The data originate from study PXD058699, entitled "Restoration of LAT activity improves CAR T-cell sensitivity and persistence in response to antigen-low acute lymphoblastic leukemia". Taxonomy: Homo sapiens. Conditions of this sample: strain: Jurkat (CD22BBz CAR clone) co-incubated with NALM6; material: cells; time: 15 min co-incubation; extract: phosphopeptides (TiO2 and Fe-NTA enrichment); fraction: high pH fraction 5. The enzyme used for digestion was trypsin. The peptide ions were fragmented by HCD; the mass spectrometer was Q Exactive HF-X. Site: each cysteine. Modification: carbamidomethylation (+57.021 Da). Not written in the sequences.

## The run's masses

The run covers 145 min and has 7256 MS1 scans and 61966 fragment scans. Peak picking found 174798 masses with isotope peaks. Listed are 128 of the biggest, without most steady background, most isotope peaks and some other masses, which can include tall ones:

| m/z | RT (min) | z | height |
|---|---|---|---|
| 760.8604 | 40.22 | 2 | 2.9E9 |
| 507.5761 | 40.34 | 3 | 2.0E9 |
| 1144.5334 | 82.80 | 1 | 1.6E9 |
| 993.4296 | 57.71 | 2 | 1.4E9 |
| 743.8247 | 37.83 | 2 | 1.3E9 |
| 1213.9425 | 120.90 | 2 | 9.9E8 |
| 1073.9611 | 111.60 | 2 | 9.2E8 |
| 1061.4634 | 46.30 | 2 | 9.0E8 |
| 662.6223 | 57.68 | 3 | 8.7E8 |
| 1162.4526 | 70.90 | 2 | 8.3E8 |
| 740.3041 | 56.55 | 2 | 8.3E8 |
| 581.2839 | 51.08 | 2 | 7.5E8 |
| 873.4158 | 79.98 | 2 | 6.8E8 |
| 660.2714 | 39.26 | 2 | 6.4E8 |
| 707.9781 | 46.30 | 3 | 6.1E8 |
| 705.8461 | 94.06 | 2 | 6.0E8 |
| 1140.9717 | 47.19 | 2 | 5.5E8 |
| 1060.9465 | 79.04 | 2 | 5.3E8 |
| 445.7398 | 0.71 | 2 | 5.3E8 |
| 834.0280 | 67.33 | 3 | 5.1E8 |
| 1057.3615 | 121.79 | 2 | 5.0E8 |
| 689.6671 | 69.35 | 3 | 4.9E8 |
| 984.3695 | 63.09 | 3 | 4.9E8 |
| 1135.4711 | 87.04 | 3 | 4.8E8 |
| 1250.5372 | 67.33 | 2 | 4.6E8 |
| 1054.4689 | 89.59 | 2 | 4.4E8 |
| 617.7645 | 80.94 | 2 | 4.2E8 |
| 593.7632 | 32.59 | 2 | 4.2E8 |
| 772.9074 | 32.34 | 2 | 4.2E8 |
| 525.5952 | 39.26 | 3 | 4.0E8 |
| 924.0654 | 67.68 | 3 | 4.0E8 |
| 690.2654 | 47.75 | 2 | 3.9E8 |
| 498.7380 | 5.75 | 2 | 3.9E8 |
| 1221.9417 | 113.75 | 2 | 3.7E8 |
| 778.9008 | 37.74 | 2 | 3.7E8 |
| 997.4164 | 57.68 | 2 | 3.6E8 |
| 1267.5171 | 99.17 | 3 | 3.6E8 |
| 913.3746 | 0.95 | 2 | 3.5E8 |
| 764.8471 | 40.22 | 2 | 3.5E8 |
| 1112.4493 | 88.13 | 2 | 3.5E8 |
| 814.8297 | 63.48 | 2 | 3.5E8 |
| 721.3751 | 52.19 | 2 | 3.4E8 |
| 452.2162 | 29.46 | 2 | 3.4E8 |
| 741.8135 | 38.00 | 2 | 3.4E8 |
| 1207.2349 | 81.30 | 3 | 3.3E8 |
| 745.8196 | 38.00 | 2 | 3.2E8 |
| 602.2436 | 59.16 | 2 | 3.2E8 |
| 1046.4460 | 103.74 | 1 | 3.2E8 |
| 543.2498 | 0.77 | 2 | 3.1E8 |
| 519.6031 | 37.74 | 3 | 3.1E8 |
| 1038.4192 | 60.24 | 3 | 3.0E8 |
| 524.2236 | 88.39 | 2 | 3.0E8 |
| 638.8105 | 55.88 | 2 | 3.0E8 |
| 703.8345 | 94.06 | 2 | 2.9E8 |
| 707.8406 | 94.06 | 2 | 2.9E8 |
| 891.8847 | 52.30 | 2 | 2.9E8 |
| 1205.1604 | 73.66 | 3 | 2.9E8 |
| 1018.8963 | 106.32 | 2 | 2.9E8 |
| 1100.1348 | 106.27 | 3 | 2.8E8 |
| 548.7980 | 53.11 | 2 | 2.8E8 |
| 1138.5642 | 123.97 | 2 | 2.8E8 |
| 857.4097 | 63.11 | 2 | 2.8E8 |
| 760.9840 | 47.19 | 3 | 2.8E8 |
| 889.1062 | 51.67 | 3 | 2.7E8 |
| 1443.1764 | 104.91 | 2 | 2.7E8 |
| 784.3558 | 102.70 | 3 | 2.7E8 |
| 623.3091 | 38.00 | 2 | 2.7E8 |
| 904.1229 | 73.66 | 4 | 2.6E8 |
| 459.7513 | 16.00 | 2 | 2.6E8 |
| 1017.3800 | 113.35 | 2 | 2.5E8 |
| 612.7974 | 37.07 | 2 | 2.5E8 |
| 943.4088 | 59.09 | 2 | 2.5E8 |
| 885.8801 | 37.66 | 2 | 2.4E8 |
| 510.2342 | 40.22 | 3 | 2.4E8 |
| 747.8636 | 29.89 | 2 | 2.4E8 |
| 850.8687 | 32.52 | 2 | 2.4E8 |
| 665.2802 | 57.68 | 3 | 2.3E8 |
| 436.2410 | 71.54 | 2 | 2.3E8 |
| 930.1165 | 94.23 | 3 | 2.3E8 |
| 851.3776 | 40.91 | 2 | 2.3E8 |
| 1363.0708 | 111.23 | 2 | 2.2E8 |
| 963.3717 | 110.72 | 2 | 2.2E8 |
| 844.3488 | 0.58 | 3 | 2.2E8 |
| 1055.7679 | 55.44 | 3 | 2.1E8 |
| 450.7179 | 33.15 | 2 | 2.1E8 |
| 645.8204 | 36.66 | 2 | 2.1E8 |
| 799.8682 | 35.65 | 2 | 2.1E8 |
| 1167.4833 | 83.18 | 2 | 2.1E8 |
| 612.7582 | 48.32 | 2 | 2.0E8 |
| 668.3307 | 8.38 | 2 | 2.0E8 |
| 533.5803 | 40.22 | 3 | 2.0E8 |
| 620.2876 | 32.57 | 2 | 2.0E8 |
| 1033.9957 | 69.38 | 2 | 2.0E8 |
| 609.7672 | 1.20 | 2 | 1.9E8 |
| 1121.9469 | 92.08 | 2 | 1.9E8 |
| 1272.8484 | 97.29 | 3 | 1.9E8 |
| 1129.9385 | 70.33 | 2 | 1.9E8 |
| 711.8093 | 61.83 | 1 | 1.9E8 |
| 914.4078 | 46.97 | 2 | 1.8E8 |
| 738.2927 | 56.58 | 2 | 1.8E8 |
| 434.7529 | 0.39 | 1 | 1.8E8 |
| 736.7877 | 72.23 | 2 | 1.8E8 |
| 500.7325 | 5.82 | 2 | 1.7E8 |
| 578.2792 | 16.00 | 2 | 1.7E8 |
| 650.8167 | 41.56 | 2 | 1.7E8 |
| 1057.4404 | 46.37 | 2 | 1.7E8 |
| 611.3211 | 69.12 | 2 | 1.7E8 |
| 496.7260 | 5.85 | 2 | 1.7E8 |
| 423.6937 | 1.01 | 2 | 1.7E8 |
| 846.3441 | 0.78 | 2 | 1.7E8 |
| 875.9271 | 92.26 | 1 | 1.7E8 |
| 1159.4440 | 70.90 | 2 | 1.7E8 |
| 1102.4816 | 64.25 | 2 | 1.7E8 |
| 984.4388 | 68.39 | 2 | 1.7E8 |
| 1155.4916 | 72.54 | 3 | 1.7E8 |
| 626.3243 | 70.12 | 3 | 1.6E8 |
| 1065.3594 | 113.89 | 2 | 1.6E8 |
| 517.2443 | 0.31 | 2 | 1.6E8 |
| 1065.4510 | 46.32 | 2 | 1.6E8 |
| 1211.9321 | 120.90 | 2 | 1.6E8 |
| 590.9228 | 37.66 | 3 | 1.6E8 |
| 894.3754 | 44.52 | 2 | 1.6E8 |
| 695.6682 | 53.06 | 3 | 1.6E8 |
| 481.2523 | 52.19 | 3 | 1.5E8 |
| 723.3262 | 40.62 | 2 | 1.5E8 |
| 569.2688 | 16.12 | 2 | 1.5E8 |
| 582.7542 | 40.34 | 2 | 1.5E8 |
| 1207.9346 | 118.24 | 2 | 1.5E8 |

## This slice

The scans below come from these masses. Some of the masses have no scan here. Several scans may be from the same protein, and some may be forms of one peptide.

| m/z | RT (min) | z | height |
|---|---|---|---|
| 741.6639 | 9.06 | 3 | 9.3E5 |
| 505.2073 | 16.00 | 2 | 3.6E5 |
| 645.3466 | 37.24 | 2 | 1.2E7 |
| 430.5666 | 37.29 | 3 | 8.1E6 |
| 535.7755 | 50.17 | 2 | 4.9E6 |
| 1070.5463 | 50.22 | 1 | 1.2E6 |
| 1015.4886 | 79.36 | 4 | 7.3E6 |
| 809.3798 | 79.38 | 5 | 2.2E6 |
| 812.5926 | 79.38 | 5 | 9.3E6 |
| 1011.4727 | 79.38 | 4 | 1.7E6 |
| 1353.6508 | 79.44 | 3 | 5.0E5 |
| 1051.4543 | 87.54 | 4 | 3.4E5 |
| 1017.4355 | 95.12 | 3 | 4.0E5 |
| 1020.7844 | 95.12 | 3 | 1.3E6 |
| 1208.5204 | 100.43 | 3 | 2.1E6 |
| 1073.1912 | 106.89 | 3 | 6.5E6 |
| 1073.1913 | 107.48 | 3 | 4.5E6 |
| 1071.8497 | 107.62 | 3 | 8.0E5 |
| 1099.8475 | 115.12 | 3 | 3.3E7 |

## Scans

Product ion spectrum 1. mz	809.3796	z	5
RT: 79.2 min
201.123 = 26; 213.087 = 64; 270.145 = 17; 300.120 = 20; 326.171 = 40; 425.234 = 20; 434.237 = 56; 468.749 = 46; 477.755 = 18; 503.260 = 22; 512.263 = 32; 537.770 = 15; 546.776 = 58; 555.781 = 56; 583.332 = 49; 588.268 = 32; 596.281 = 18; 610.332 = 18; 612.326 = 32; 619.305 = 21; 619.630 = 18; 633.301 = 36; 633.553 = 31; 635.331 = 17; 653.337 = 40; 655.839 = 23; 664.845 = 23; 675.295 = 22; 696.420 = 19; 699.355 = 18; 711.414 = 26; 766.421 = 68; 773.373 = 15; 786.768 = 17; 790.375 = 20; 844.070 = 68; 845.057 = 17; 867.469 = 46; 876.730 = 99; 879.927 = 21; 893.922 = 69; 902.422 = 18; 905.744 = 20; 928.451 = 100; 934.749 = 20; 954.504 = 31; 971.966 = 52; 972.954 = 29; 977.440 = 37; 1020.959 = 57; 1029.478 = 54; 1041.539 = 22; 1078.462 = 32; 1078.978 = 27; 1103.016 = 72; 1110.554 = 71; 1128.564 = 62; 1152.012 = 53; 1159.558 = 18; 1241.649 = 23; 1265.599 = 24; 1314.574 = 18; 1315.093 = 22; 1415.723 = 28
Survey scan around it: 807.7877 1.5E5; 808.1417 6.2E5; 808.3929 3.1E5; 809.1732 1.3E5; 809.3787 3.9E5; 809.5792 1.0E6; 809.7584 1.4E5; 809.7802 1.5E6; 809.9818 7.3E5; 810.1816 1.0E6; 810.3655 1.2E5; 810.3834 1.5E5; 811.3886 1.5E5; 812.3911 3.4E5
Annotated peaks:
m/z 583.332: y5
m/z 696.420: y6 +I
m/z 610.332: y10(2+)
m/z 977.440: y16(2+)
m/z 1020.959: y17(2+) +S
m/z 1078.462: y18(2+) +D
m/z 1152.012: y19(2+) +F
m/z 1314.574: y22(2+) +PDI
m/z 876.730: y22(3+)
m/z 905.744: y23(3+) +S
m/z 934.749: y24(3+) +S
m/z 653.337: b6
m/z 766.421: b7 +L
m/z 867.469: b8 +T
m/z 434.237: b8(2+)
m/z 954.504: b9 +S
m/z 477.755: b9(2+)
m/z 1041.539: b10 +S
m/z 1128.564: b11 +S
m/z 1241.649: b12 +L
m/z 664.845: b13(2+) +S
m/z 1415.723: b14 +S
m/z 537.770: y9-17(2+)
m/z 879.927: y15-98(2+)
m/z 928.451: y16-98(2+)
m/z 971.966: y17-98(2+)
m/z 1029.478: y18-98(2+)
m/z 1103.016: y19-98(2+)
m/z 1159.558: y20-98(2+)
m/z 1265.599: y22-98(2+)
m/z 635.331: b6-18
m/z 425.234: b8-18(2+)
m/z 468.749: b9-18(2+)
m/z 512.263: b10-18(2+)
m/z 1110.554: b11-18
m/z 555.781: b11-18(2+)
m/z 612.326: b12-18(2+)
m/z 655.839: b13-18(2+)
m/z 699.355: b14-18(2+)
m/z 201.123: internal SL
m/z 213.087: internal PD
m/z 300.120: internal SPD
m/z 326.171: internal PDI
m/z 588.268: internal PDIFD
m/z 675.295: internal PDIFDS
Assignment: RPPSQSLTSSSLSSPDIFDSPS(ph)PEEDKEEHISLAHR (99%)
From: SH3 domain-containing kinase-binding protein 1 (SH3KBP1, Q96B97)

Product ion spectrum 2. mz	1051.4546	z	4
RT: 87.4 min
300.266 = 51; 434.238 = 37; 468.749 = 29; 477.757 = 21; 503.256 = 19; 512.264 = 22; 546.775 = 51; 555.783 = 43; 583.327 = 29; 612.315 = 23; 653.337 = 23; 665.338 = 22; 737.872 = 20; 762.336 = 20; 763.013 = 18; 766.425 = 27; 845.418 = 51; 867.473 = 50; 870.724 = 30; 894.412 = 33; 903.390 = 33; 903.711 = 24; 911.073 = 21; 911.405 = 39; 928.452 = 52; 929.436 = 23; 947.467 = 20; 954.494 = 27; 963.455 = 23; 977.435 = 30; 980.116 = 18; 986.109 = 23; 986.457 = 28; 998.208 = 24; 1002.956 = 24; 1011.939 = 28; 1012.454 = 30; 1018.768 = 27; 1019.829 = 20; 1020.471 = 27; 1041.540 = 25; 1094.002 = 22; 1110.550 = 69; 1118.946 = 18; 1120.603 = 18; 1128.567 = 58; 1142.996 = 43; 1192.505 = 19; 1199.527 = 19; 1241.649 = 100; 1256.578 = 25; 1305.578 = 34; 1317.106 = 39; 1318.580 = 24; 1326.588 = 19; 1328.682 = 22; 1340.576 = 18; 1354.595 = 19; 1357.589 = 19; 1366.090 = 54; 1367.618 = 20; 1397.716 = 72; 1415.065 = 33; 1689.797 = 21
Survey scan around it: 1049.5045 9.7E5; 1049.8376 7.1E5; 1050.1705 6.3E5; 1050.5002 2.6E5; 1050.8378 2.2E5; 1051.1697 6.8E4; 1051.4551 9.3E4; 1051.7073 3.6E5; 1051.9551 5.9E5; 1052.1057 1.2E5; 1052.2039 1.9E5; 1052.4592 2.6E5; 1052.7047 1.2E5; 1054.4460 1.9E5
Against scan 1, the neutral mass is about 159.93 Da heavier. Shared peaks include scan 1's b8(2+), b9, b9(2+), b10, b11, b12, y5 and y16(2+).
Annotated peaks:
m/z 583.327: y5
m/z 1689.797: y14
m/z 845.418: y14(2+)
m/z 977.435: y16(2+) +PS(ph)
m/z 903.390: y22(3+)
m/z 653.337: b6
m/z 766.425: b7 +L
m/z 867.473: b8 +T
m/z 434.238: b8(2+)
m/z 954.494: b9 +S
m/z 477.757: b9(2+)
m/z 1041.540: b10 +S
m/z 1128.567: b11 +S
m/z 1241.649: b12 +L
m/z 1328.682: b13 +S
m/z 928.452: y16-98(2+)
m/z 1011.939: y17-98(2+)
m/z 1142.996: y19-98(2+)
m/z 1199.527: y20-98(2+)
m/z 1305.578: y22-98(2+)
m/z 468.749: b9-18(2+)
m/z 512.264: b10-18(2+)
m/z 1110.550: b11-18
m/z 555.783: b11-18(2+)
m/z 612.315: b12-18(2+)
m/z 1397.716: b14-98
Assignment: RPPSQSLTSSSLSS(ph)PDIFDS(ph)PS(ph)PEEDKEEHISLAHR (85%); else none of these (15%)
From: SH3 domain-containing kinase-binding protein 1 (SH3KBP1, Q96B97)

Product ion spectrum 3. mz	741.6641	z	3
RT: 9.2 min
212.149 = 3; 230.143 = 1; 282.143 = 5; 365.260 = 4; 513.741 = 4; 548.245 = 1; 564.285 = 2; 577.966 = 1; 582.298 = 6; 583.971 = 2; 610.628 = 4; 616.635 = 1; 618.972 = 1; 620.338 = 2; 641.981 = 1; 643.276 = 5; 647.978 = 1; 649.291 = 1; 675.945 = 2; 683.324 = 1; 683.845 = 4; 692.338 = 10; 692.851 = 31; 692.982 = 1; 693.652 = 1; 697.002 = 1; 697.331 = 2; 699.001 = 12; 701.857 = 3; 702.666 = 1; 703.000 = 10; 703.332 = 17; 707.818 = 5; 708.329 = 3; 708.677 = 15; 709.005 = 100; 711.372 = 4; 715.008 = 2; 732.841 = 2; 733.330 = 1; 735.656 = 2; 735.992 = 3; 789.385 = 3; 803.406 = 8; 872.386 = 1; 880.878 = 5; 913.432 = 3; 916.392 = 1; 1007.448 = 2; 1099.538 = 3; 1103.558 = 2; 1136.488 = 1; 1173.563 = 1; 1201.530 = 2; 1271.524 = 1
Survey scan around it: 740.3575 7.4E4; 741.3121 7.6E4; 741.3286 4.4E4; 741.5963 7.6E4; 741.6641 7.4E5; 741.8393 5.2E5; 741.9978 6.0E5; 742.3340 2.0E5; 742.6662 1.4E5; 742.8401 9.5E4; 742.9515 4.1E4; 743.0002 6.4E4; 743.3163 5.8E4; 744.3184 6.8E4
Annotated peaks:
m/z 365.260: y3 +ALR(+6)
m/z 711.372: y7
m/z 913.432: y9 +SD
m/z 1099.538: y11 +SV
m/z 789.385: y16(2+)
m/z 618.972: y18(3+) +R(+6)D
m/z 513.741: b10-98(2+)
m/z 707.818: b14-98(2+)
m/z 880.878: b18-98(2+)
m/z 916.392: b19-98(2+)
m/z 709.005: p-98(3+)
m/z 735.656: p-18(3+)
m/z 735.992: p-17(3+)
Assignment: NSS(ph)R(+6)DSGR(+6)GDSVSDSGSDALR(+6) (45%); else NS(ph)SR(+6)DSGR(+6)GDSVSDSGSDALR(+6) (40%)
From: Programmed cell death protein 4 (PDCD4, Q53EL6)

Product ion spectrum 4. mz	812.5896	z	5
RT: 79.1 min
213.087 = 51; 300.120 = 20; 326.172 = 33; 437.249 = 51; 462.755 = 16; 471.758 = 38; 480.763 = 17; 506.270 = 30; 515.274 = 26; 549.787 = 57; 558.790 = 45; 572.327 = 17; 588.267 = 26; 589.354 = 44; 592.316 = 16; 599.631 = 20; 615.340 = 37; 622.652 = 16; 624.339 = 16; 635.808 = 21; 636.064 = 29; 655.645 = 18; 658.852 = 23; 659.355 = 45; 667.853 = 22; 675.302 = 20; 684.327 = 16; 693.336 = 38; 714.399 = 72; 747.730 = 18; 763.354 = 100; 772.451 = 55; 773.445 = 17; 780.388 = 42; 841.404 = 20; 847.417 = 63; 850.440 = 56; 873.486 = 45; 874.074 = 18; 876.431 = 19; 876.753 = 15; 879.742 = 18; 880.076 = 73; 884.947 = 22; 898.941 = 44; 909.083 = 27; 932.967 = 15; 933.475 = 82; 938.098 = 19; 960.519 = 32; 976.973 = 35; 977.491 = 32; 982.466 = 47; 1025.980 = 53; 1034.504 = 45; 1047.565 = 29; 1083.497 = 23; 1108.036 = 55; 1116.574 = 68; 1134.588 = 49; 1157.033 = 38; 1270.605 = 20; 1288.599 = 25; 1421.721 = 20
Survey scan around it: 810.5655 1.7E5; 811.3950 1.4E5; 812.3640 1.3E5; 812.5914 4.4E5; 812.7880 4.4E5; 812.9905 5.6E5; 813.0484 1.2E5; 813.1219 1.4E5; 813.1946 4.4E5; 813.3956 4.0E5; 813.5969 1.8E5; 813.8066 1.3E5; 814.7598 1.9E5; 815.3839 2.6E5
Annotated peaks:
m/z 589.354: y5
m/z 850.440: y14(2+)
m/z 982.466: y16(2+) +PS(ph)
m/z 1025.980: y17(2+) +S
m/z 684.327: y17(3+)
m/z 1083.497: y18(2+) +D
m/z 1157.033: y19(2+) +F
m/z 880.076: y22(3+) +PDI
m/z 909.083: y23(3+) +S
m/z 938.098: y24(3+) +S
m/z 572.327: b5
m/z 659.355: b6 +S
m/z 772.451: b7 +L
m/z 873.486: b8 +T
m/z 437.249: b8(2+)
m/z 960.519: b9 +S
m/z 480.763: b9(2+)
m/z 1047.565: b10 +S
m/z 1134.588: b11 +S
m/z 624.339: b12(2+) +L
m/z 667.853: b13(2+) +S
m/z 1421.721: b14 +S
m/z 884.947: y15-98(2+)
m/z 933.475: y16-98(2+)
m/z 1034.504: y18-98(2+)
m/z 1108.036: y19-98(2+)
m/z 1270.605: y22-98(2+)
m/z 471.758: b9-18(2+)
m/z 515.274: b10-18(2+)
m/z 1116.574: b11-18
m/z 558.790: b11-18(2+)
m/z 615.340: b12-18(2+)
m/z 658.852: b13-18(2+)
m/z 213.087: internal PD
m/z 300.120: internal SPD
m/z 326.172: internal PDI
m/z 588.267: internal PDIFD
m/z 675.302: internal PDIFDS
Assignment: R(+6)PPSQSLTSSSLSSPDIFDSPS(ph)PEEDK(+4)EEHISLAHR(+6) (90%)
From: SH3 domain-containing kinase-binding protein 1 (SH3KBP1, Q96B97)

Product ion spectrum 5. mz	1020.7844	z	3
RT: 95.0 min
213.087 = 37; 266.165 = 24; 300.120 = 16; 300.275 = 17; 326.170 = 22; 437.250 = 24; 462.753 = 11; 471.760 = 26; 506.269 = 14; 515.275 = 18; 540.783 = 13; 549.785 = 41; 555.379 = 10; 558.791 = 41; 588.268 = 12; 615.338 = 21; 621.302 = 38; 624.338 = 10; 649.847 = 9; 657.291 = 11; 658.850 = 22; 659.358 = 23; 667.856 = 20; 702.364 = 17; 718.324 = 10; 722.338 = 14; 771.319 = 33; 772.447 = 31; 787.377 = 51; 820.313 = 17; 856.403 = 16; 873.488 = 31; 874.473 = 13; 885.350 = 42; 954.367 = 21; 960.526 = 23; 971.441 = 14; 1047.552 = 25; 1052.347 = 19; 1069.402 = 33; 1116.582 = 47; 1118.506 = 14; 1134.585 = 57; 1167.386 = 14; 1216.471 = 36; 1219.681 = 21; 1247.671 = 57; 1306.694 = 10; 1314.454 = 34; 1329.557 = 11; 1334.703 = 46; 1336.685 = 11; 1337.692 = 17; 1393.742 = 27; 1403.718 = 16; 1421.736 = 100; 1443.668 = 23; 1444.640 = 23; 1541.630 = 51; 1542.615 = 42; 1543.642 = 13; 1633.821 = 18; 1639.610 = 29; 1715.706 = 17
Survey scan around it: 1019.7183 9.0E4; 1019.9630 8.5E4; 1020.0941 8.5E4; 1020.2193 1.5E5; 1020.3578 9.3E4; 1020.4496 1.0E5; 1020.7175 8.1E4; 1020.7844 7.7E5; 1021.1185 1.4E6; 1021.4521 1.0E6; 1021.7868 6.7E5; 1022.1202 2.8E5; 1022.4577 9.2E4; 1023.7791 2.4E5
Against scan 4, this peptide measures about 998.58 Da lighter. The peaks in common include scan 4's b8, b8(2+), b9, b10, b11, b12(2+), b13(2+) and b14.
Annotated peaks:
m/z 266.165: y2 +DK(+4)
m/z 621.302: y5 +PEE
m/z 885.350: y7 +PS(ph)
m/z 1052.347: y8 +S(ph)
m/z 1167.386: y9 +D
m/z 1314.454: y10 +F
m/z 1639.610: y13 +PDI
m/z 820.313: y13(2+)
m/z 659.358: b6
m/z 772.447: b7 +L
m/z 873.488: b8 +T
m/z 437.250: b8(2+)
m/z 960.526: b9 +S
m/z 1047.552: b10 +S
m/z 1134.585: b11 +S
m/z 1247.671: b12 +L
m/z 624.338: b12(2+)
m/z 1334.703: b13 +S
m/z 667.856: b13(2+)
m/z 1421.736: b14 +S
m/z 1633.821: b16 +PD
m/z 787.377: y7-98
m/z 954.367: y8-98
m/z 1069.402: y9-98
m/z 1216.471: y10-98
m/z 1329.557: y11-98
m/z 1541.630: y13-98
m/z 771.319: y13-98(2+)
m/z 1715.706: y15-98
m/z 471.760: b9-18(2+)
m/z 515.275: b10-18(2+)
m/z 1116.582: b11-18
m/z 558.791: b11-18(2+)
m/z 615.338: b12-18(2+)
m/z 658.850: b13-18(2+)
m/z 1403.718: b14-18
m/z 702.364: b14-18(2+)
m/z 1219.681: a12
m/z 1393.742: a14
m/z 213.087: internal PD
m/z 300.120: internal SPD
m/z 326.170: internal PDI
m/z 588.268: internal PDIFD
Assignment: R(+6)PPSQSLTSSSLSSPDIFDS(ph)PS(ph)PEEDK(+4) (99%)
From: SH3 domain-containing kinase-binding protein 1 (SH3KBP1, Q96B97)

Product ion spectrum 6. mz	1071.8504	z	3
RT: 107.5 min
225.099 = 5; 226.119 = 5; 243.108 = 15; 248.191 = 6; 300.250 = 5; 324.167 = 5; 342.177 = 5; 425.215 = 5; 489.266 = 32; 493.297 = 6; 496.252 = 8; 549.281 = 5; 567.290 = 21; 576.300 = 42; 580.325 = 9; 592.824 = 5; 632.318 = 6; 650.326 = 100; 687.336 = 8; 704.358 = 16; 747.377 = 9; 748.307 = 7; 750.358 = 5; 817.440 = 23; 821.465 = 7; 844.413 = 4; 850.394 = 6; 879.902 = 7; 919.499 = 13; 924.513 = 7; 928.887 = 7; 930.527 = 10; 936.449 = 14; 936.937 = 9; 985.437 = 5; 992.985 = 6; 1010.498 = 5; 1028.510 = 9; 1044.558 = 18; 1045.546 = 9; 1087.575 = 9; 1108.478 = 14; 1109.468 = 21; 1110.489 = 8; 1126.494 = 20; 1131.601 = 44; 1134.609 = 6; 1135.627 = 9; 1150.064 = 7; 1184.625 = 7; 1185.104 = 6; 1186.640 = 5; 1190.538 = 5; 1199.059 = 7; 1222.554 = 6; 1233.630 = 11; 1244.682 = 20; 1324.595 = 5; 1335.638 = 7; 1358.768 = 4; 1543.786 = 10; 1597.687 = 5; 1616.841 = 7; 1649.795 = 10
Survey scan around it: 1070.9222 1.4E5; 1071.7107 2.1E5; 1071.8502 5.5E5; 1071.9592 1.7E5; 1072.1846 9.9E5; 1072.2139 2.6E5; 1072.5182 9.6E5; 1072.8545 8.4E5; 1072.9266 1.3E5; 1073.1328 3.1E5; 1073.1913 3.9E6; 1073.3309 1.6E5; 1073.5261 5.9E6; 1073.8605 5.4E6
Annotated peaks:
m/z 489.266: y5
m/z 576.300: y6 +S
m/z 704.358: y7 +Q
m/z 817.440: y8 +L
m/z 930.527: y9 +L
m/z 1044.558: y10 +N
m/z 1131.601: y11 +S
m/z 1244.682: y12 +L
m/z 1616.841: y16
m/z 1185.104: y24(2+)
m/z 1233.630: y25(2+) +P
m/z 225.099: b2 +HS
m/z 324.167: b3 +V
m/z 425.215: b4 +T
m/z 496.252: b5 +A
m/z 567.290: b6 +A
m/z 748.307: b7 +T(ph)
m/z 1126.494: b11
m/z 1324.595: b13 +PT
m/z 1597.687: b16 +SGE
m/z 928.887: b19(2+) +SGD
m/z 985.437: b20(2+) +L
m/z 1199.059: b24(2+)
m/z 687.336: y7-17
m/z 549.281: b6-18
m/z 650.326: b7-98
m/z 747.377: b8-98
m/z 1028.510: b11-98
m/z 1108.478: b11-18
m/z 750.358: b16-98(2+)
m/z 879.902: b19-98(2+)
m/z 936.449: b20-98(2+)
m/z 992.985: b21-98(2+)
m/z 1150.064: b24-98(2+)
m/z 1190.538: b24-17(2+)
Assignment: HSVTAAT(ph)PPPSPTSGESGDLLSNLLQSPSSAK (99%)
From: Exportin-6 (XPO6, Q96QU8)

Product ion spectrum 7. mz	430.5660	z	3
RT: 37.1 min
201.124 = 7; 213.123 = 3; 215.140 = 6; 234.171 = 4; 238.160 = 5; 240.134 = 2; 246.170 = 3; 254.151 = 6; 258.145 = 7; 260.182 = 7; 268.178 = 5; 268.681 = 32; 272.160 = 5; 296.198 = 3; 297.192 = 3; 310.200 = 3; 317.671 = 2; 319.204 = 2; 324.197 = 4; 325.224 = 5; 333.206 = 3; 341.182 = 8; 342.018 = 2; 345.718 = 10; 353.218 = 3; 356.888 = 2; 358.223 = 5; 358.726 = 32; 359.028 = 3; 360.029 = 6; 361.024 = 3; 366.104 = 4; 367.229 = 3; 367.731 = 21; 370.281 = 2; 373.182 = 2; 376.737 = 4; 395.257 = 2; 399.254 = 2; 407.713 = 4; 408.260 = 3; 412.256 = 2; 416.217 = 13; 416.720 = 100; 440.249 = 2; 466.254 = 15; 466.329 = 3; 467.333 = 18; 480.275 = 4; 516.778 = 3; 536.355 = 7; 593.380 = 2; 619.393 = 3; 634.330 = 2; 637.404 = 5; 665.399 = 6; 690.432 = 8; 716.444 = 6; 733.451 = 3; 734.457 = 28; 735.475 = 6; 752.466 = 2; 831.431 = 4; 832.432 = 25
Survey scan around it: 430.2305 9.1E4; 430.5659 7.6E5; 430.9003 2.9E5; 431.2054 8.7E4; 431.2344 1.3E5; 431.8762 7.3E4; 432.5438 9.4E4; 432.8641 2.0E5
Annotated peaks:
m/z 238.160: y2 +GR(+6)
m/z 370.281: y3 +K(+4)
m/z 467.333: y4 +P
m/z 234.171: y4(2+)
m/z 634.330: y5 +S(ph)
m/z 317.671: y5(2+)
m/z 832.432: y7 +PT
m/z 416.720: y7(2+)
m/z 466.254: y8(2+) +V
m/z 516.778: y9(2+) +T
m/z 258.145: b3 +SGL
m/z 536.355: y5-98
m/z 268.681: y5-98(2+)
m/z 637.404: y6-98
m/z 319.204: y6-98(2+)
m/z 734.457: y7-98
m/z 367.731: y7-98(2+)
m/z 407.713: y7-18(2+)
m/z 240.134: b3-18
m/z 341.182: b4-18
m/z 440.249: b5-18
m/z 201.124: internal TV
m/z 215.140: internal LT
m/z 254.151: internal GLT-18
m/z 272.160: internal GLT
m/z 366.104: internal PTS(ph)
Assignment: SGLTVPTS(ph)PK(+4)GR(+6) (99%)
From: Programmed cell death protein 4 (PDCD4, Q53EL6)

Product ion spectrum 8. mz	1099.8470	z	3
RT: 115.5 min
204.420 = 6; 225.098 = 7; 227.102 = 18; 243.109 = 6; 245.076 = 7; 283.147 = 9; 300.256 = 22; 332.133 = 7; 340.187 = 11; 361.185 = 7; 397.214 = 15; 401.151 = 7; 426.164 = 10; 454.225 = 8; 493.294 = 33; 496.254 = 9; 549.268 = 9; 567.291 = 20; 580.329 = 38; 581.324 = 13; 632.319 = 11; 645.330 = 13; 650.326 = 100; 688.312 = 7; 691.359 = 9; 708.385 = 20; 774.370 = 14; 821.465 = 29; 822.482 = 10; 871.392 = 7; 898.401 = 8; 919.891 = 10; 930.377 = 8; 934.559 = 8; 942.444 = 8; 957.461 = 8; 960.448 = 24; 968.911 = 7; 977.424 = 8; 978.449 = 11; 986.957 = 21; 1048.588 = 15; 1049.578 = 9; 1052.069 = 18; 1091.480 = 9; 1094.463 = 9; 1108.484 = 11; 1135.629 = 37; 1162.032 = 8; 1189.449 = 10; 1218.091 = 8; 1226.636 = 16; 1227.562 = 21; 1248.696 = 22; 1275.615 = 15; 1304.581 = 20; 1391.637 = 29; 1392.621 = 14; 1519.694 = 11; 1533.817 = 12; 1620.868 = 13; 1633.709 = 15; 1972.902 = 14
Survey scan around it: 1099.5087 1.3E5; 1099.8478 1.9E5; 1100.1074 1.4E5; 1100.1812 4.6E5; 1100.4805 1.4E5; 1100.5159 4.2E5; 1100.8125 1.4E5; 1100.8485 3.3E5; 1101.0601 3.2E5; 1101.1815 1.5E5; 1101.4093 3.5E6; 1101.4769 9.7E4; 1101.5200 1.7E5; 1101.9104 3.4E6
Relative to scan 6, this peptide measures about 83.99 Da heavier. The peaks in common include that scan's b2, b5 and b6. Moved by the same mass, divided by the ion's charge: scan 6's y25(2+) to 1275.615.
Annotated peaks:
m/z 493.294: y5
m/z 580.329: y6 +S
m/z 708.385: y7 +Q
m/z 821.465: y8 +L
m/z 934.559: y9 +L
m/z 1048.588: y10 +N
m/z 1135.629: y11 +S
m/z 1248.696: y12 +L
m/z 1533.817: y15 +GDL
m/z 1620.868: y16 +S
m/z 1275.615: y25(2+)
m/z 225.098: b2 +HS
m/z 496.254: b5 +VTA
m/z 567.291: b6 +A
m/z 691.359: y7-17
m/z 1218.091: y24-18(2+)
m/z 1226.636: y25-98(2+)
m/z 1392.621: y27-18(2+)
m/z 549.268: b6-18
m/z 650.326: b7-98
m/z 1108.484: b11-98
m/z 919.891: b19-98(2+)
Assignment: HSVTAAT(ph)PPPS(ph)PTSGESGDLLSNLLQSPSSAK(+4) (80%); else HSVTAAT(ph)PPPSPTS(ph)GESGDLLSNLLQSPSSAK(+4) (5%); else none of these (15%)
From: Exportin-6 (XPO6, Q96QU8)

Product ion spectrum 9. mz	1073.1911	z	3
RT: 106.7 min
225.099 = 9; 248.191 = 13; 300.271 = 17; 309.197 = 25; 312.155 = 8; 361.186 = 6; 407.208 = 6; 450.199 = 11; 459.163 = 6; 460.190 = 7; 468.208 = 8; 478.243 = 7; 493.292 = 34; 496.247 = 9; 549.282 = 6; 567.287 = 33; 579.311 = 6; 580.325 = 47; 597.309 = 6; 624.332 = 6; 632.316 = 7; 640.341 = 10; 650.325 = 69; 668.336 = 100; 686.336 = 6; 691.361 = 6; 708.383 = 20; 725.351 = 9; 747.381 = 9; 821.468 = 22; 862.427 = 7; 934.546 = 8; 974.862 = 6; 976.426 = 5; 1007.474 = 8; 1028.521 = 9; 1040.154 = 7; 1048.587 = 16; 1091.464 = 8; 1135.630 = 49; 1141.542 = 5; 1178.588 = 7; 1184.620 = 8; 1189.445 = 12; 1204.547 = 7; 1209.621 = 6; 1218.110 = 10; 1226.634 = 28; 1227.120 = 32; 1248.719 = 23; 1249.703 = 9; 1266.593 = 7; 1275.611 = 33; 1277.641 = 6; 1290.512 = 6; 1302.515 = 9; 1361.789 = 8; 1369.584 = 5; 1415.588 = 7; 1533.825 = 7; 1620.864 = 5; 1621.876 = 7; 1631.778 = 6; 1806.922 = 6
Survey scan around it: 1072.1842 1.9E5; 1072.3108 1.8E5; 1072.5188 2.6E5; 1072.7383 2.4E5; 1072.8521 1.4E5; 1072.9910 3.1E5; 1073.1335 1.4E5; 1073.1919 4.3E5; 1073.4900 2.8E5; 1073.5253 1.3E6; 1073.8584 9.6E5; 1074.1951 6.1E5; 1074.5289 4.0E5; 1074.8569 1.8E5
Relative to scan 6, this peptide measures about 4.02 Da heavier. The peaks in common include that scan's b2, b5 and b6. Shifted by that mass: scan 6's y5 to 493.292, y6 to 580.325, y7 to 708.383, y8 to 821.468, y9 to 934.546.
Annotated peaks:
m/z 493.292: y5
m/z 580.325: y6 +S
m/z 708.383: y7 +Q
m/z 821.468: y8 +L
m/z 934.546: y9 +L
m/z 1048.587: y10 +N
m/z 1135.630: y11 +S
m/z 1248.719: y12 +L
m/z 1361.789: y13 +L
m/z 1533.825: y15 +GD
m/z 1620.864: y16 +S
m/z 1806.922: y18 +GE
m/z 1178.588: y23(2+)
m/z 1275.611: y25(2+) +PP
m/z 225.099: b2 +HS
m/z 496.247: b5 +VTA
m/z 567.287: b6 +A
m/z 668.336: b7 +T
m/z 862.427: b9 +PP
m/z 691.361: y7-17
m/z 1266.593: y25-18(2+)
m/z 407.208: b4-18
m/z 478.243: b5-18
m/z 549.282: b6-18
m/z 650.325: b7-18
m/z 747.381: b8-18
m/z 1028.521: b11-98
m/z 1226.634: b13-98
m/z 976.426: b20-18(2+)
m/z 640.341: a7
m/z 459.163: internal PPPS(ph)
m/z 1621.876: y16+i
Assignment: HSVTAATPPPS(ph)PTSGESGDLLSNLLQSPSSAK(+4) (90%); else HSVTAATPPPSPTS(ph)GESGDLLSNLLQSPSSAK(+4) (5%)
From: Exportin-6 (XPO6, Q96QU8)

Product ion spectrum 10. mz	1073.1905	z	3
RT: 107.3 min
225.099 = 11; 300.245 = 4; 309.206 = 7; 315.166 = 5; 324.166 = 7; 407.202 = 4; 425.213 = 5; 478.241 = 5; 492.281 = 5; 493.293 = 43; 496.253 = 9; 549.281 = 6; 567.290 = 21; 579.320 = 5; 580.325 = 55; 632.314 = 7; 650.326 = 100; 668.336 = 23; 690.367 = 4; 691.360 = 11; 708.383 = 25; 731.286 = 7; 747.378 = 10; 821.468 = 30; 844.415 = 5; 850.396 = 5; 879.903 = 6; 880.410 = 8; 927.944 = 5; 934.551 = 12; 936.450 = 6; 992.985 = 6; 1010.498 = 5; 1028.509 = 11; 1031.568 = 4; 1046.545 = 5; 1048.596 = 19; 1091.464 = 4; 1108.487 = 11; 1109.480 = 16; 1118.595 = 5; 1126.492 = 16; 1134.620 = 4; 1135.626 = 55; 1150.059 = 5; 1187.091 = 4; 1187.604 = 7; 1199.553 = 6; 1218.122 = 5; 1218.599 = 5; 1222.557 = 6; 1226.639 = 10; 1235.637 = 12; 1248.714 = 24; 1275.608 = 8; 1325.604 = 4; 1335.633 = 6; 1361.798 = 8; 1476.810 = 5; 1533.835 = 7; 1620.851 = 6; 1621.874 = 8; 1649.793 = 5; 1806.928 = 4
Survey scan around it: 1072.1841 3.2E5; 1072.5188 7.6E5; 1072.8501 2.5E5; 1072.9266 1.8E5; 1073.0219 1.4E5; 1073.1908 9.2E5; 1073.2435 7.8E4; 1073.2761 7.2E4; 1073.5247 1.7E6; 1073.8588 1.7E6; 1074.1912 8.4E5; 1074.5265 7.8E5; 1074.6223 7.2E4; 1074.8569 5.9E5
Same precursor as scan 9. Shared peaks include scan 9's y9, y10, y11, y12, y13, y15, y18 and y25(2+).
Annotated peaks:
m/z 309.206: y3 +SAK(+4)
m/z 493.293: y5 +PS
m/z 580.325: y6 +S
m/z 708.383: y7 +Q
m/z 821.468: y8 +L
m/z 934.551: y9 +L
m/z 1048.596: y10 +N
m/z 1135.626: y11 +S
m/z 1248.714: y12 +L
m/z 1361.798: y13 +L
m/z 1476.810: y14 +D
m/z 1533.835: y15 +G
m/z 1806.928: y18 +GES
m/z 1046.545: y21(2+) +PTS
m/z 1275.608: y25(2+)
m/z 225.099: b2 +HS
m/z 324.166: b3 +V
m/z 425.213: b4 +T
m/z 496.253: b5 +A
m/z 567.290: b6 +A
m/z 668.336: b7 +T
m/z 1126.492: b11
m/z 690.367: y7-18
m/z 691.360: y7-17
m/z 1031.568: y10-17
m/z 1118.595: y11-17
m/z 407.202: b4-18
m/z 478.241: b5-18
m/z 549.281: b6-18
m/z 650.326: b7-18
m/z 747.378: b8-18
m/z 1028.509: b11-98
m/z 1108.487: b11-18
m/z 879.903: b19-98(2+)
m/z 936.450: b20-98(2+)
m/z 992.985: b21-98(2+)
m/z 1150.059: b24-98(2+)
m/z 315.166: internal LSN
m/z 880.410: b19-98(2+)+i
Assignment: HSVTAATPPPS(ph)PTSGESGDLLSNLLQSPSSAK(+4) (85%); else HSVTAAT(ph)PPPSPTSGESGDLLSNLLQSPSSAK(+4) (10%)
From: Exportin-6 (XPO6, Q96QU8)

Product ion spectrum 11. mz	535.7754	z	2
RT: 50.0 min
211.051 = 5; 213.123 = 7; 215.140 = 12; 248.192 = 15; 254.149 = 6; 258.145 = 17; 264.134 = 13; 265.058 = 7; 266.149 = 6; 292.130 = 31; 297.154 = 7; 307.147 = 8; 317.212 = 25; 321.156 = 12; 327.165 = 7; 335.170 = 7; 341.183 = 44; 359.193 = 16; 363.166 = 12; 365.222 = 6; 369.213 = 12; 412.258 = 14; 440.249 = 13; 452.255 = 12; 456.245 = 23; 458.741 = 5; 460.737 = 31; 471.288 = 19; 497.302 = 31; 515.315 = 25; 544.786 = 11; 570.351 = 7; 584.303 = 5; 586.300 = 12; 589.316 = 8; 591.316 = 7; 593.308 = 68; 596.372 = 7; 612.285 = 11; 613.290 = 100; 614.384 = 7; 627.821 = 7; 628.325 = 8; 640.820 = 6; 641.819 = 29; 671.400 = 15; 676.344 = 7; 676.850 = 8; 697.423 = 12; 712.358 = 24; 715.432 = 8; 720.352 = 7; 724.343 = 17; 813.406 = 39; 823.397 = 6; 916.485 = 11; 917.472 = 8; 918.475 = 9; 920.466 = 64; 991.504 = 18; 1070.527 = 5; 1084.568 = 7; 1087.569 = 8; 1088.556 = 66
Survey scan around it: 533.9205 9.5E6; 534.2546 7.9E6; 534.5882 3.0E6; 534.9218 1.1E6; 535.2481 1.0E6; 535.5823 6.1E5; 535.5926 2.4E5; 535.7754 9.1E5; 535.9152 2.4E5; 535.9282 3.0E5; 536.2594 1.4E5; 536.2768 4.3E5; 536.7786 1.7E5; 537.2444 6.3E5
Against scan 7, the neutral mass is about 219.14 Da lighter. Shared peaks include scan 7's b3. Moved by the same mass, divided by the ion's charge: that scan's y4 to 248.192 (y2 here), y7 to 613.290 (y5 here), y7(2+) to 307.147 (y5(2+) here).
Annotated peaks:
m/z 248.192: y2 +PK(+4)
m/z 613.290: y5 +PTS(ph)
m/z 307.147: y5(2+)
m/z 712.358: y6 +V
m/z 813.406: y7 +T
m/z 258.145: b3 +SGL
m/z 359.193: b4 +T
m/z 317.212: y3-98
m/z 515.315: y5-98
m/z 614.384: y6-98
m/z 715.432: y7-98
m/z 341.183: b4-18
m/z 440.249: b5-18
Assignment: SGLTVPTS(ph)PK(+4) (95%)
From: Programmed cell death protein 4 (PDCD4, Q53EL6)

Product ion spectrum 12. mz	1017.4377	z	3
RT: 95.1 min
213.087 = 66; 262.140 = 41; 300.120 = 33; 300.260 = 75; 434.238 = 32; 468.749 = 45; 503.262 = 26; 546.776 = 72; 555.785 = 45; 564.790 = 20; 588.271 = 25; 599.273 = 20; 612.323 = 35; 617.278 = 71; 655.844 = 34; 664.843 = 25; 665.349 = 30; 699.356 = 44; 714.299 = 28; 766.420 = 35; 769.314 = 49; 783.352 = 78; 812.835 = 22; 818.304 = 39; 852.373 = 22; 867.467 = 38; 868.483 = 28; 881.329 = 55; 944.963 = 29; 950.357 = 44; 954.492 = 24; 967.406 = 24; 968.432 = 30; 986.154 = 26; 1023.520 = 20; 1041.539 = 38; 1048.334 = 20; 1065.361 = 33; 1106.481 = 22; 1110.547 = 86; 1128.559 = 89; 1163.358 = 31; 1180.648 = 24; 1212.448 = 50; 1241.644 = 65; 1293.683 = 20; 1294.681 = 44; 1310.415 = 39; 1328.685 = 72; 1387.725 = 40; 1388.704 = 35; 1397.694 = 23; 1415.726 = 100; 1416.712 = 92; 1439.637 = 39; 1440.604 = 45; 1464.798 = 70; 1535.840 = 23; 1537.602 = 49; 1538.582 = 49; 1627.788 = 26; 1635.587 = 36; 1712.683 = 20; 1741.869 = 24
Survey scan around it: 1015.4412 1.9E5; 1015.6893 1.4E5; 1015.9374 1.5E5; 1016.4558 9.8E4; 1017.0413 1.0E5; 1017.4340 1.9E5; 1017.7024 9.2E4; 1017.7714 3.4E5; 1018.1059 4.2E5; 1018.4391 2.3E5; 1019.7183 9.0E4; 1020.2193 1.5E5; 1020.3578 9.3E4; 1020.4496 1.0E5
Relative to scan 1, the neutral mass is about 992.57 Da lighter. Shared peaks include scan 1's b8, b8(2+), b9, b10, b11, b12, b13(2+) and b14. Moved by the same mass, divided by the ion's charge: scan 1's y22(2+) to 818.304 (y13(2+) here).
Annotated peaks:
m/z 262.140: y2 +DK
m/z 617.278: y5 +PEE
m/z 881.329: y7 +PS(ph)
m/z 1048.334: y8 +S(ph)
m/z 1163.358: y9 +D
m/z 1310.415: y10 +F
m/z 1635.587: y13 +PDI
m/z 818.304: y13(2+)
m/z 766.420: b7
m/z 867.467: b8 +T
m/z 434.238: b8(2+)
m/z 954.492: b9 +S
m/z 1041.539: b10 +S
m/z 1128.559: b11 +S
m/z 564.790: b11(2+)
m/z 1241.644: b12 +L
m/z 1328.685: b13 +S
m/z 664.843: b13(2+)
m/z 1415.726: b14 +S
m/z 1627.788: b16 +PD
m/z 599.273: y5-18
m/z 783.352: y7-98
m/z 950.357: y8-98
m/z 1065.361: y9-98
m/z 1212.448: y10-98
m/z 1537.602: y13-98
m/z 769.314: y13-98(2+)
m/z 812.835: y14-98(2+)
m/z 468.749: b9-18(2+)
m/z 1023.520: b10-18
m/z 1110.547: b11-18
m/z 555.785: b11-18(2+)
m/z 612.323: b12-18(2+)
m/z 655.844: b13-18(2+)
m/z 1397.694: b14-18
m/z 699.356: b14-18(2+)
m/z 1387.725: a14
m/z 213.087: internal PD
m/z 300.120: internal SPD
m/z 665.349: b13(2+)+i
Assignment: RPPSQSLTSSSLSSPDIFDS(ph)PS(ph)PEEDK (99%)
From: SH3 domain-containing kinase-binding protein 1 (SH3KBP1, Q96B97)

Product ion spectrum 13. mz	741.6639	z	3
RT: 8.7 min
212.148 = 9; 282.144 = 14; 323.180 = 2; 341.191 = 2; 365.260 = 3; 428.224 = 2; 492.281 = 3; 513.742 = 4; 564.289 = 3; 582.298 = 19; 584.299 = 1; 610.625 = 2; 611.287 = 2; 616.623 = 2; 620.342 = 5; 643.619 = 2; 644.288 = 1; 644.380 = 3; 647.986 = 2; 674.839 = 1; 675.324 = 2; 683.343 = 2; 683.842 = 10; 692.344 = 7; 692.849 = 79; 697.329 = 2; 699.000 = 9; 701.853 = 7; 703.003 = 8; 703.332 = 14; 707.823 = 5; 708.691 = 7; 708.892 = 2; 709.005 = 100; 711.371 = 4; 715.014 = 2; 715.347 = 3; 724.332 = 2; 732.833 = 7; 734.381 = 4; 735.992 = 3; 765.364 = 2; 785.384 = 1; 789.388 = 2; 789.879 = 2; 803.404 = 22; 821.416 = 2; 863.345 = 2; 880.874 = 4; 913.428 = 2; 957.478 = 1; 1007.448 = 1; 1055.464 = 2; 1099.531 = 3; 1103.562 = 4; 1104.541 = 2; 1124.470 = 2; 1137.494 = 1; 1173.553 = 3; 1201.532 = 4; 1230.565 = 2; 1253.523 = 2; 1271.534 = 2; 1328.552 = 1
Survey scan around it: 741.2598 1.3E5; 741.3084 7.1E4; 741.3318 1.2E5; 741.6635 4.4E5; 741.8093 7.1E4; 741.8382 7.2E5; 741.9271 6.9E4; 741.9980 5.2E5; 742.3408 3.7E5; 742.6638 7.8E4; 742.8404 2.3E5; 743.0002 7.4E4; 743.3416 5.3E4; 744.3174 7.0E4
Annotated peaks:
m/z 365.260: y3 +ALR(+6)
m/z 711.371: y7
m/z 913.428: y9 +SD
m/z 1099.531: y11 +SV
m/z 789.388: y16(2+)
m/z 513.742: b10-98(2+)
m/z 707.823: b14-98(2+)
m/z 863.345: b17-18(2+)
m/z 880.874: b18-98(2+)
m/z 709.005: p-98(3+)
m/z 735.992: p-17(3+)
Assignment: NSS(ph)R(+6)DSGR(+6)GDSVSDSGSDALR(+6) (40%); else NS(ph)SR(+6)DSGR(+6)GDSVSDSGSDALR(+6) (35%); else NSSR(+6)DS(ph)GR(+6)GDSVSDSGSDALR(+6) (5%); else none of these (20%)
From: Programmed cell death protein 4 (PDCD4, Q53EL6)

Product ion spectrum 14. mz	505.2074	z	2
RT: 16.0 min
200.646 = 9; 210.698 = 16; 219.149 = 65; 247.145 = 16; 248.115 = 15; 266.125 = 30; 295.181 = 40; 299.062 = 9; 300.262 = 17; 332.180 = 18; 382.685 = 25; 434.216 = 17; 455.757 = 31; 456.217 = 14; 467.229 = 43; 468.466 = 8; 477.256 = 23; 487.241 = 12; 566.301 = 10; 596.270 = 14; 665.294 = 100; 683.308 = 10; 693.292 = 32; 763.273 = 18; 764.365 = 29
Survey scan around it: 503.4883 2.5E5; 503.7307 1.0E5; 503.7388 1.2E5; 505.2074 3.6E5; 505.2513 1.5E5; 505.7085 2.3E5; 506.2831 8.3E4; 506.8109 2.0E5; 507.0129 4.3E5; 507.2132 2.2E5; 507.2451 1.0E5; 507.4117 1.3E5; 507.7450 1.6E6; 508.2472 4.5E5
Annotated peaks:
m/z 295.181: y3 +GGR(+6)
m/z 467.229: y5 +GD
m/z 596.270: y6 +E
m/z 763.273: y7 +S(ph)
m/z 247.145: b2 +FV
m/z 665.294: y7-98
m/z 764.365: y8-98
m/z 382.685: y8-98(2+)
m/z 219.149: a2
m/z 456.217: p-98(2+)
Assignment: FVS(ph)EGDGGR(+6) (99%)
From: Programmed cell death protein 4 (PDCD4, Q53EL6)

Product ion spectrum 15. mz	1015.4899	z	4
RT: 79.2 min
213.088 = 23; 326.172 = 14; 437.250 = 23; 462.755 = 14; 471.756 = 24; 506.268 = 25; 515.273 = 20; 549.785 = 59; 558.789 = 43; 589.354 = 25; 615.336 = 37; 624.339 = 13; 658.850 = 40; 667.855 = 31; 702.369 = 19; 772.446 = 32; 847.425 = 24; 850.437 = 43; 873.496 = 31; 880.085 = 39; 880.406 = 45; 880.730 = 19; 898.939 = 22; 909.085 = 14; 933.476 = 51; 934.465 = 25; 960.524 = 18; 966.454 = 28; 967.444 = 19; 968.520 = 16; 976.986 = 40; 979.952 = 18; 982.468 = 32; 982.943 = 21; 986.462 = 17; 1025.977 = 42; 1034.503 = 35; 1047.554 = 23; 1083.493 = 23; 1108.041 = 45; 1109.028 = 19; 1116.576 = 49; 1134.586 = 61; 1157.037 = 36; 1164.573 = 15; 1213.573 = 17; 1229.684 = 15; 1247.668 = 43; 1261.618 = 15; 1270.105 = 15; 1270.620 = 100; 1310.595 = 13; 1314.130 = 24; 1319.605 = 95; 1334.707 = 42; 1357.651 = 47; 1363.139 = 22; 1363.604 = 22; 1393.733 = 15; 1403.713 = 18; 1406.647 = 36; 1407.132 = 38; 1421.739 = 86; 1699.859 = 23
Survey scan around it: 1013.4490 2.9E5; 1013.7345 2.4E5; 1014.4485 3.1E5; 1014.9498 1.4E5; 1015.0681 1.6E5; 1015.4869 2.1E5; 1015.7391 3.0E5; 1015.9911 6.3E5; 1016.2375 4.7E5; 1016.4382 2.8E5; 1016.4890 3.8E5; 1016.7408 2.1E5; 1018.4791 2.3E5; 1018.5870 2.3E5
Same neutral mass as scan 4, at another charge and at about the same time. The peaks in common include scan 4's y5, y14(2+), y16(2+), y17(2+), y18(2+), y19(2+), y22(3+) and y23(3+).
Annotated peaks:
m/z 589.354: y5
m/z 1229.684: y10
m/z 1699.859: y14
m/z 850.437: y14(2+)
m/z 982.468: y16(2+) +PS(ph)
m/z 1025.977: y17(2+) +S
m/z 1083.493: y18(2+) +D
m/z 1157.037: y19(2+) +F
m/z 1213.573: y20(2+) +I
m/z 1319.605: y22(2+) +PD
m/z 880.085: y22(3+)
m/z 1363.139: y23(2+) +S
m/z 909.085: y23(3+)
m/z 1406.647: y24(2+) +S
m/z 772.446: b7
m/z 873.496: b8 +T
m/z 437.250: b8(2+)
m/z 960.524: b9 +S
m/z 1047.554: b10 +S
m/z 1134.586: b11 +S
m/z 1247.668: b12 +L
m/z 624.339: b12(2+)
m/z 1334.707: b13 +S
m/z 667.855: b13(2+)
m/z 1421.739: b14 +S
m/z 933.476: y16-98(2+)
m/z 976.986: y17-98(2+)
m/z 1034.503: y18-98(2+)
m/z 1108.041: y19-98(2+)
m/z 1164.573: y20-98(2+)
m/z 1270.620: y22-98(2+)
m/z 1310.595: y22-18(2+)
m/z 1314.130: y23-98(2+)
m/z 1357.651: y24-98(2+)
m/z 471.756: b9-18(2+)
m/z 515.273: b10-18(2+)
m/z 1116.576: b11-18
m/z 558.789: b11-18(2+)
m/z 615.336: b12-18(2+)
m/z 658.850: b13-18(2+)
m/z 1403.713: b14-18
m/z 702.369: b14-18(2+)
m/z 1407.132: b26-17(2+)
m/z 1393.733: a14
m/z 213.088: internal PD
m/z 326.172: internal PDI
Assignment: R(+6)PPSQSLTSSSLSSPDIFDSPS(ph)PEEDK(+4)EEHISLAHR(+6) (90%)
From: SH3 domain-containing kinase-binding protein 1 (SH3KBP1, Q96B97)

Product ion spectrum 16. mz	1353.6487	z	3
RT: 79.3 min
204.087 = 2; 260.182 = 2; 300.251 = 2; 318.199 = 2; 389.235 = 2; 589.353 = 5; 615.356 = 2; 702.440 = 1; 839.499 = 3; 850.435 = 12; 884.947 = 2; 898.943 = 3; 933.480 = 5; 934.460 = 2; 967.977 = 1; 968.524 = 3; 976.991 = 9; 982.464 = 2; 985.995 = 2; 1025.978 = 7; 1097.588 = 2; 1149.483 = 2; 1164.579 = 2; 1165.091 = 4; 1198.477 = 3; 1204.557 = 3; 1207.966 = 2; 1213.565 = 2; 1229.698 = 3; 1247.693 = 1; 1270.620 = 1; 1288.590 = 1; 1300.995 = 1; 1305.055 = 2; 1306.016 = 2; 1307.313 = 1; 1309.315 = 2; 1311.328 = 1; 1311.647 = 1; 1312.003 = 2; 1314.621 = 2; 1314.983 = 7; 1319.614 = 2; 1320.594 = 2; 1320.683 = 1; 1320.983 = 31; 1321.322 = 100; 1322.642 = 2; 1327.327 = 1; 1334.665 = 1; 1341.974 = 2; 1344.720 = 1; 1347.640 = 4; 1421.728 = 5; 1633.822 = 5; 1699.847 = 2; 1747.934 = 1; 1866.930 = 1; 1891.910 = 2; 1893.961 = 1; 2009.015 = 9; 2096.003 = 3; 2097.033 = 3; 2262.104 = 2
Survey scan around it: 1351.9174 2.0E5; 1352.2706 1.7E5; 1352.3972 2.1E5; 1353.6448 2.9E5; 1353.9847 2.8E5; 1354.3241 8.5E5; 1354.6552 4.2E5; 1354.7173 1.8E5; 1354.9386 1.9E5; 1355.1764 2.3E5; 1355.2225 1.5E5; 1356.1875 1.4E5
The same neutral mass as scan 15, in a different charge state and at about the same time. Shared peaks include that scan's y5, y10, y14, y14(2+), y16(2+), y17(2+), y20(2+) and y22(2+).
Annotated peaks:
m/z 318.199: y2 +HR(+6)
m/z 389.235: y3 +A
m/z 589.353: y5 +SL
m/z 702.440: y6 +I
m/z 839.499: y7 +H
m/z 968.524: y8 +E
m/z 1097.588: y9 +E
m/z 1229.698: y10 +K(+4)
m/z 615.356: y10(2+)
m/z 1344.720: y11 +D
m/z 1699.847: y14 +PEE
m/z 850.435: y14(2+)
m/z 982.464: y16(2+) +PS(ph)
m/z 1025.978: y17(2+) +S
m/z 1213.565: y20(2+) +IFD
m/z 1319.614: y22(2+) +PD
m/z 260.182: b2 +R(+6)P
m/z 1247.693: b12
m/z 1421.728: b14 +SS
m/z 1633.822: b16 +PD
m/z 1893.961: b18 +IF
m/z 2009.015: b19 +D
m/z 2096.003: b20 +S
m/z 884.947: y15-98(2+)
m/z 933.480: y16-98(2+)
m/z 976.991: y17-98(2+)
m/z 1164.579: y20-98(2+)
m/z 1204.557: y20-18(2+)
m/z 1270.620: y22-98(2+)
m/z 2262.104: b22-98
m/z 1320.983: p-98(3+)
m/z 1347.640: p-18(3+)
m/z 1165.091: y20-98(2+)+i
m/z 1321.322: p-98(3+)+i
Assignment: R(+6)PPSQSLTSSSLSSPDIFDSPS(ph)PEEDK(+4)EEHISLAHR(+6) (99%)
From: SH3 domain-containing kinase-binding protein 1 (SH3KBP1, Q96B97)

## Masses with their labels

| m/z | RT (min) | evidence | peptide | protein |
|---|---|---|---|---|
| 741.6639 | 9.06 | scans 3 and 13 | NSS(ph)R(+6)DSGR(+6)GDSVSDSGSDALR(+6) (site uncertain) | PDCD4 |
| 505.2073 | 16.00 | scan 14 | FVS(ph)EGDGGR(+6) | PDCD4 |
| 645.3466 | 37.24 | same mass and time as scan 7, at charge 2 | SGLTVPTS(ph)PK(+4)GR(+6) | PDCD4 |
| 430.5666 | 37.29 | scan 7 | SGLTVPTS(ph)PK(+4)GR(+6) | PDCD4 |
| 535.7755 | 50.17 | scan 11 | SGLTVPTS(ph)PK(+4) | PDCD4 |
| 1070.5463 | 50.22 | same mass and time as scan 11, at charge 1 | SGLTVPTS(ph)PK(+4) | PDCD4 |
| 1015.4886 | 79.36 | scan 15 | R(+6)PPSQSLTSSSLSSPDIFDSPS(ph)PEEDK(+4)EEHISLAHR(+6) | SH3KBP1 |
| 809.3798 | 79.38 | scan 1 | RPPSQSLTSSSLSSPDIFDSPS(ph)PEEDKEEHISLAHR | SH3KBP1 |
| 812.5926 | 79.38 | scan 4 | R(+6)PPSQSLTSSSLSSPDIFDSPS(ph)PEEDK(+4)EEHISLAHR(+6) | SH3KBP1 |
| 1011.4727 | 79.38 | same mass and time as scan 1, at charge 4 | RPPSQSLTSSSLSSPDIFDSPS(ph)PEEDKEEHISLAHR | SH3KBP1 |
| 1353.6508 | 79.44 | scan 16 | R(+6)PPSQSLTSSSLSSPDIFDSPS(ph)PEEDK(+4)EEHISLAHR(+6) | SH3KBP1 |
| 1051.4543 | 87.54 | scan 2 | RPPSQSLTSSSLSS(ph)PDIFDS(ph)PS(ph)PEEDKEEHISLAHR | SH3KBP1 |
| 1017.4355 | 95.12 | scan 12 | RPPSQSLTSSSLSSPDIFDS(ph)PS(ph)PEEDK | SH3KBP1 |
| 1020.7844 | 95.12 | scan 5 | R(+6)PPSQSLTSSSLSSPDIFDS(ph)PS(ph)PEEDK(+4) | SH3KBP1 |
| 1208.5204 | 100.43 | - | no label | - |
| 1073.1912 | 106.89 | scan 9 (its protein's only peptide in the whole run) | HSVTAATPPPS(ph)PTSGESGDLLSNLLQSPSSAK(+4) (site uncertain) | XPO6 (rests on one peptide) |
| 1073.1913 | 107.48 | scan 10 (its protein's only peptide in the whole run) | HSVTAATPPPS(ph)PTSGESGDLLSNLLQSPSSAK(+4) (site uncertain) | XPO6 (rests on one peptide) |
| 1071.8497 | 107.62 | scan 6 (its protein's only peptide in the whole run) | HSVTAAT(ph)PPPSPTSGESGDLLSNLLQSPSSAK | XPO6 (rests on one peptide) |
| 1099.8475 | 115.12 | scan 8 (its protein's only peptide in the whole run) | HSVTAAT(ph)PPPS(ph)PTSGESGDLLSNLLQSPSSAK(+4) (site uncertain) | XPO6 (rests on one peptide) |

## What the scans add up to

- Scans 1, 2, 4, 5, 12, 15 and 16: 2 peptides of SH3 domain-containing kinase-binding protein 1 (SH3KBP1, Q96B97). These scans cover residues 490-525 of its 665 residues.
- Scans 3, 7, 11, 13 and 14: 4 peptides of Programmed cell death protein 4 (PDCD4, Q53EL6). These scans cover residues 66-98 and 455-463 of its 469 residues.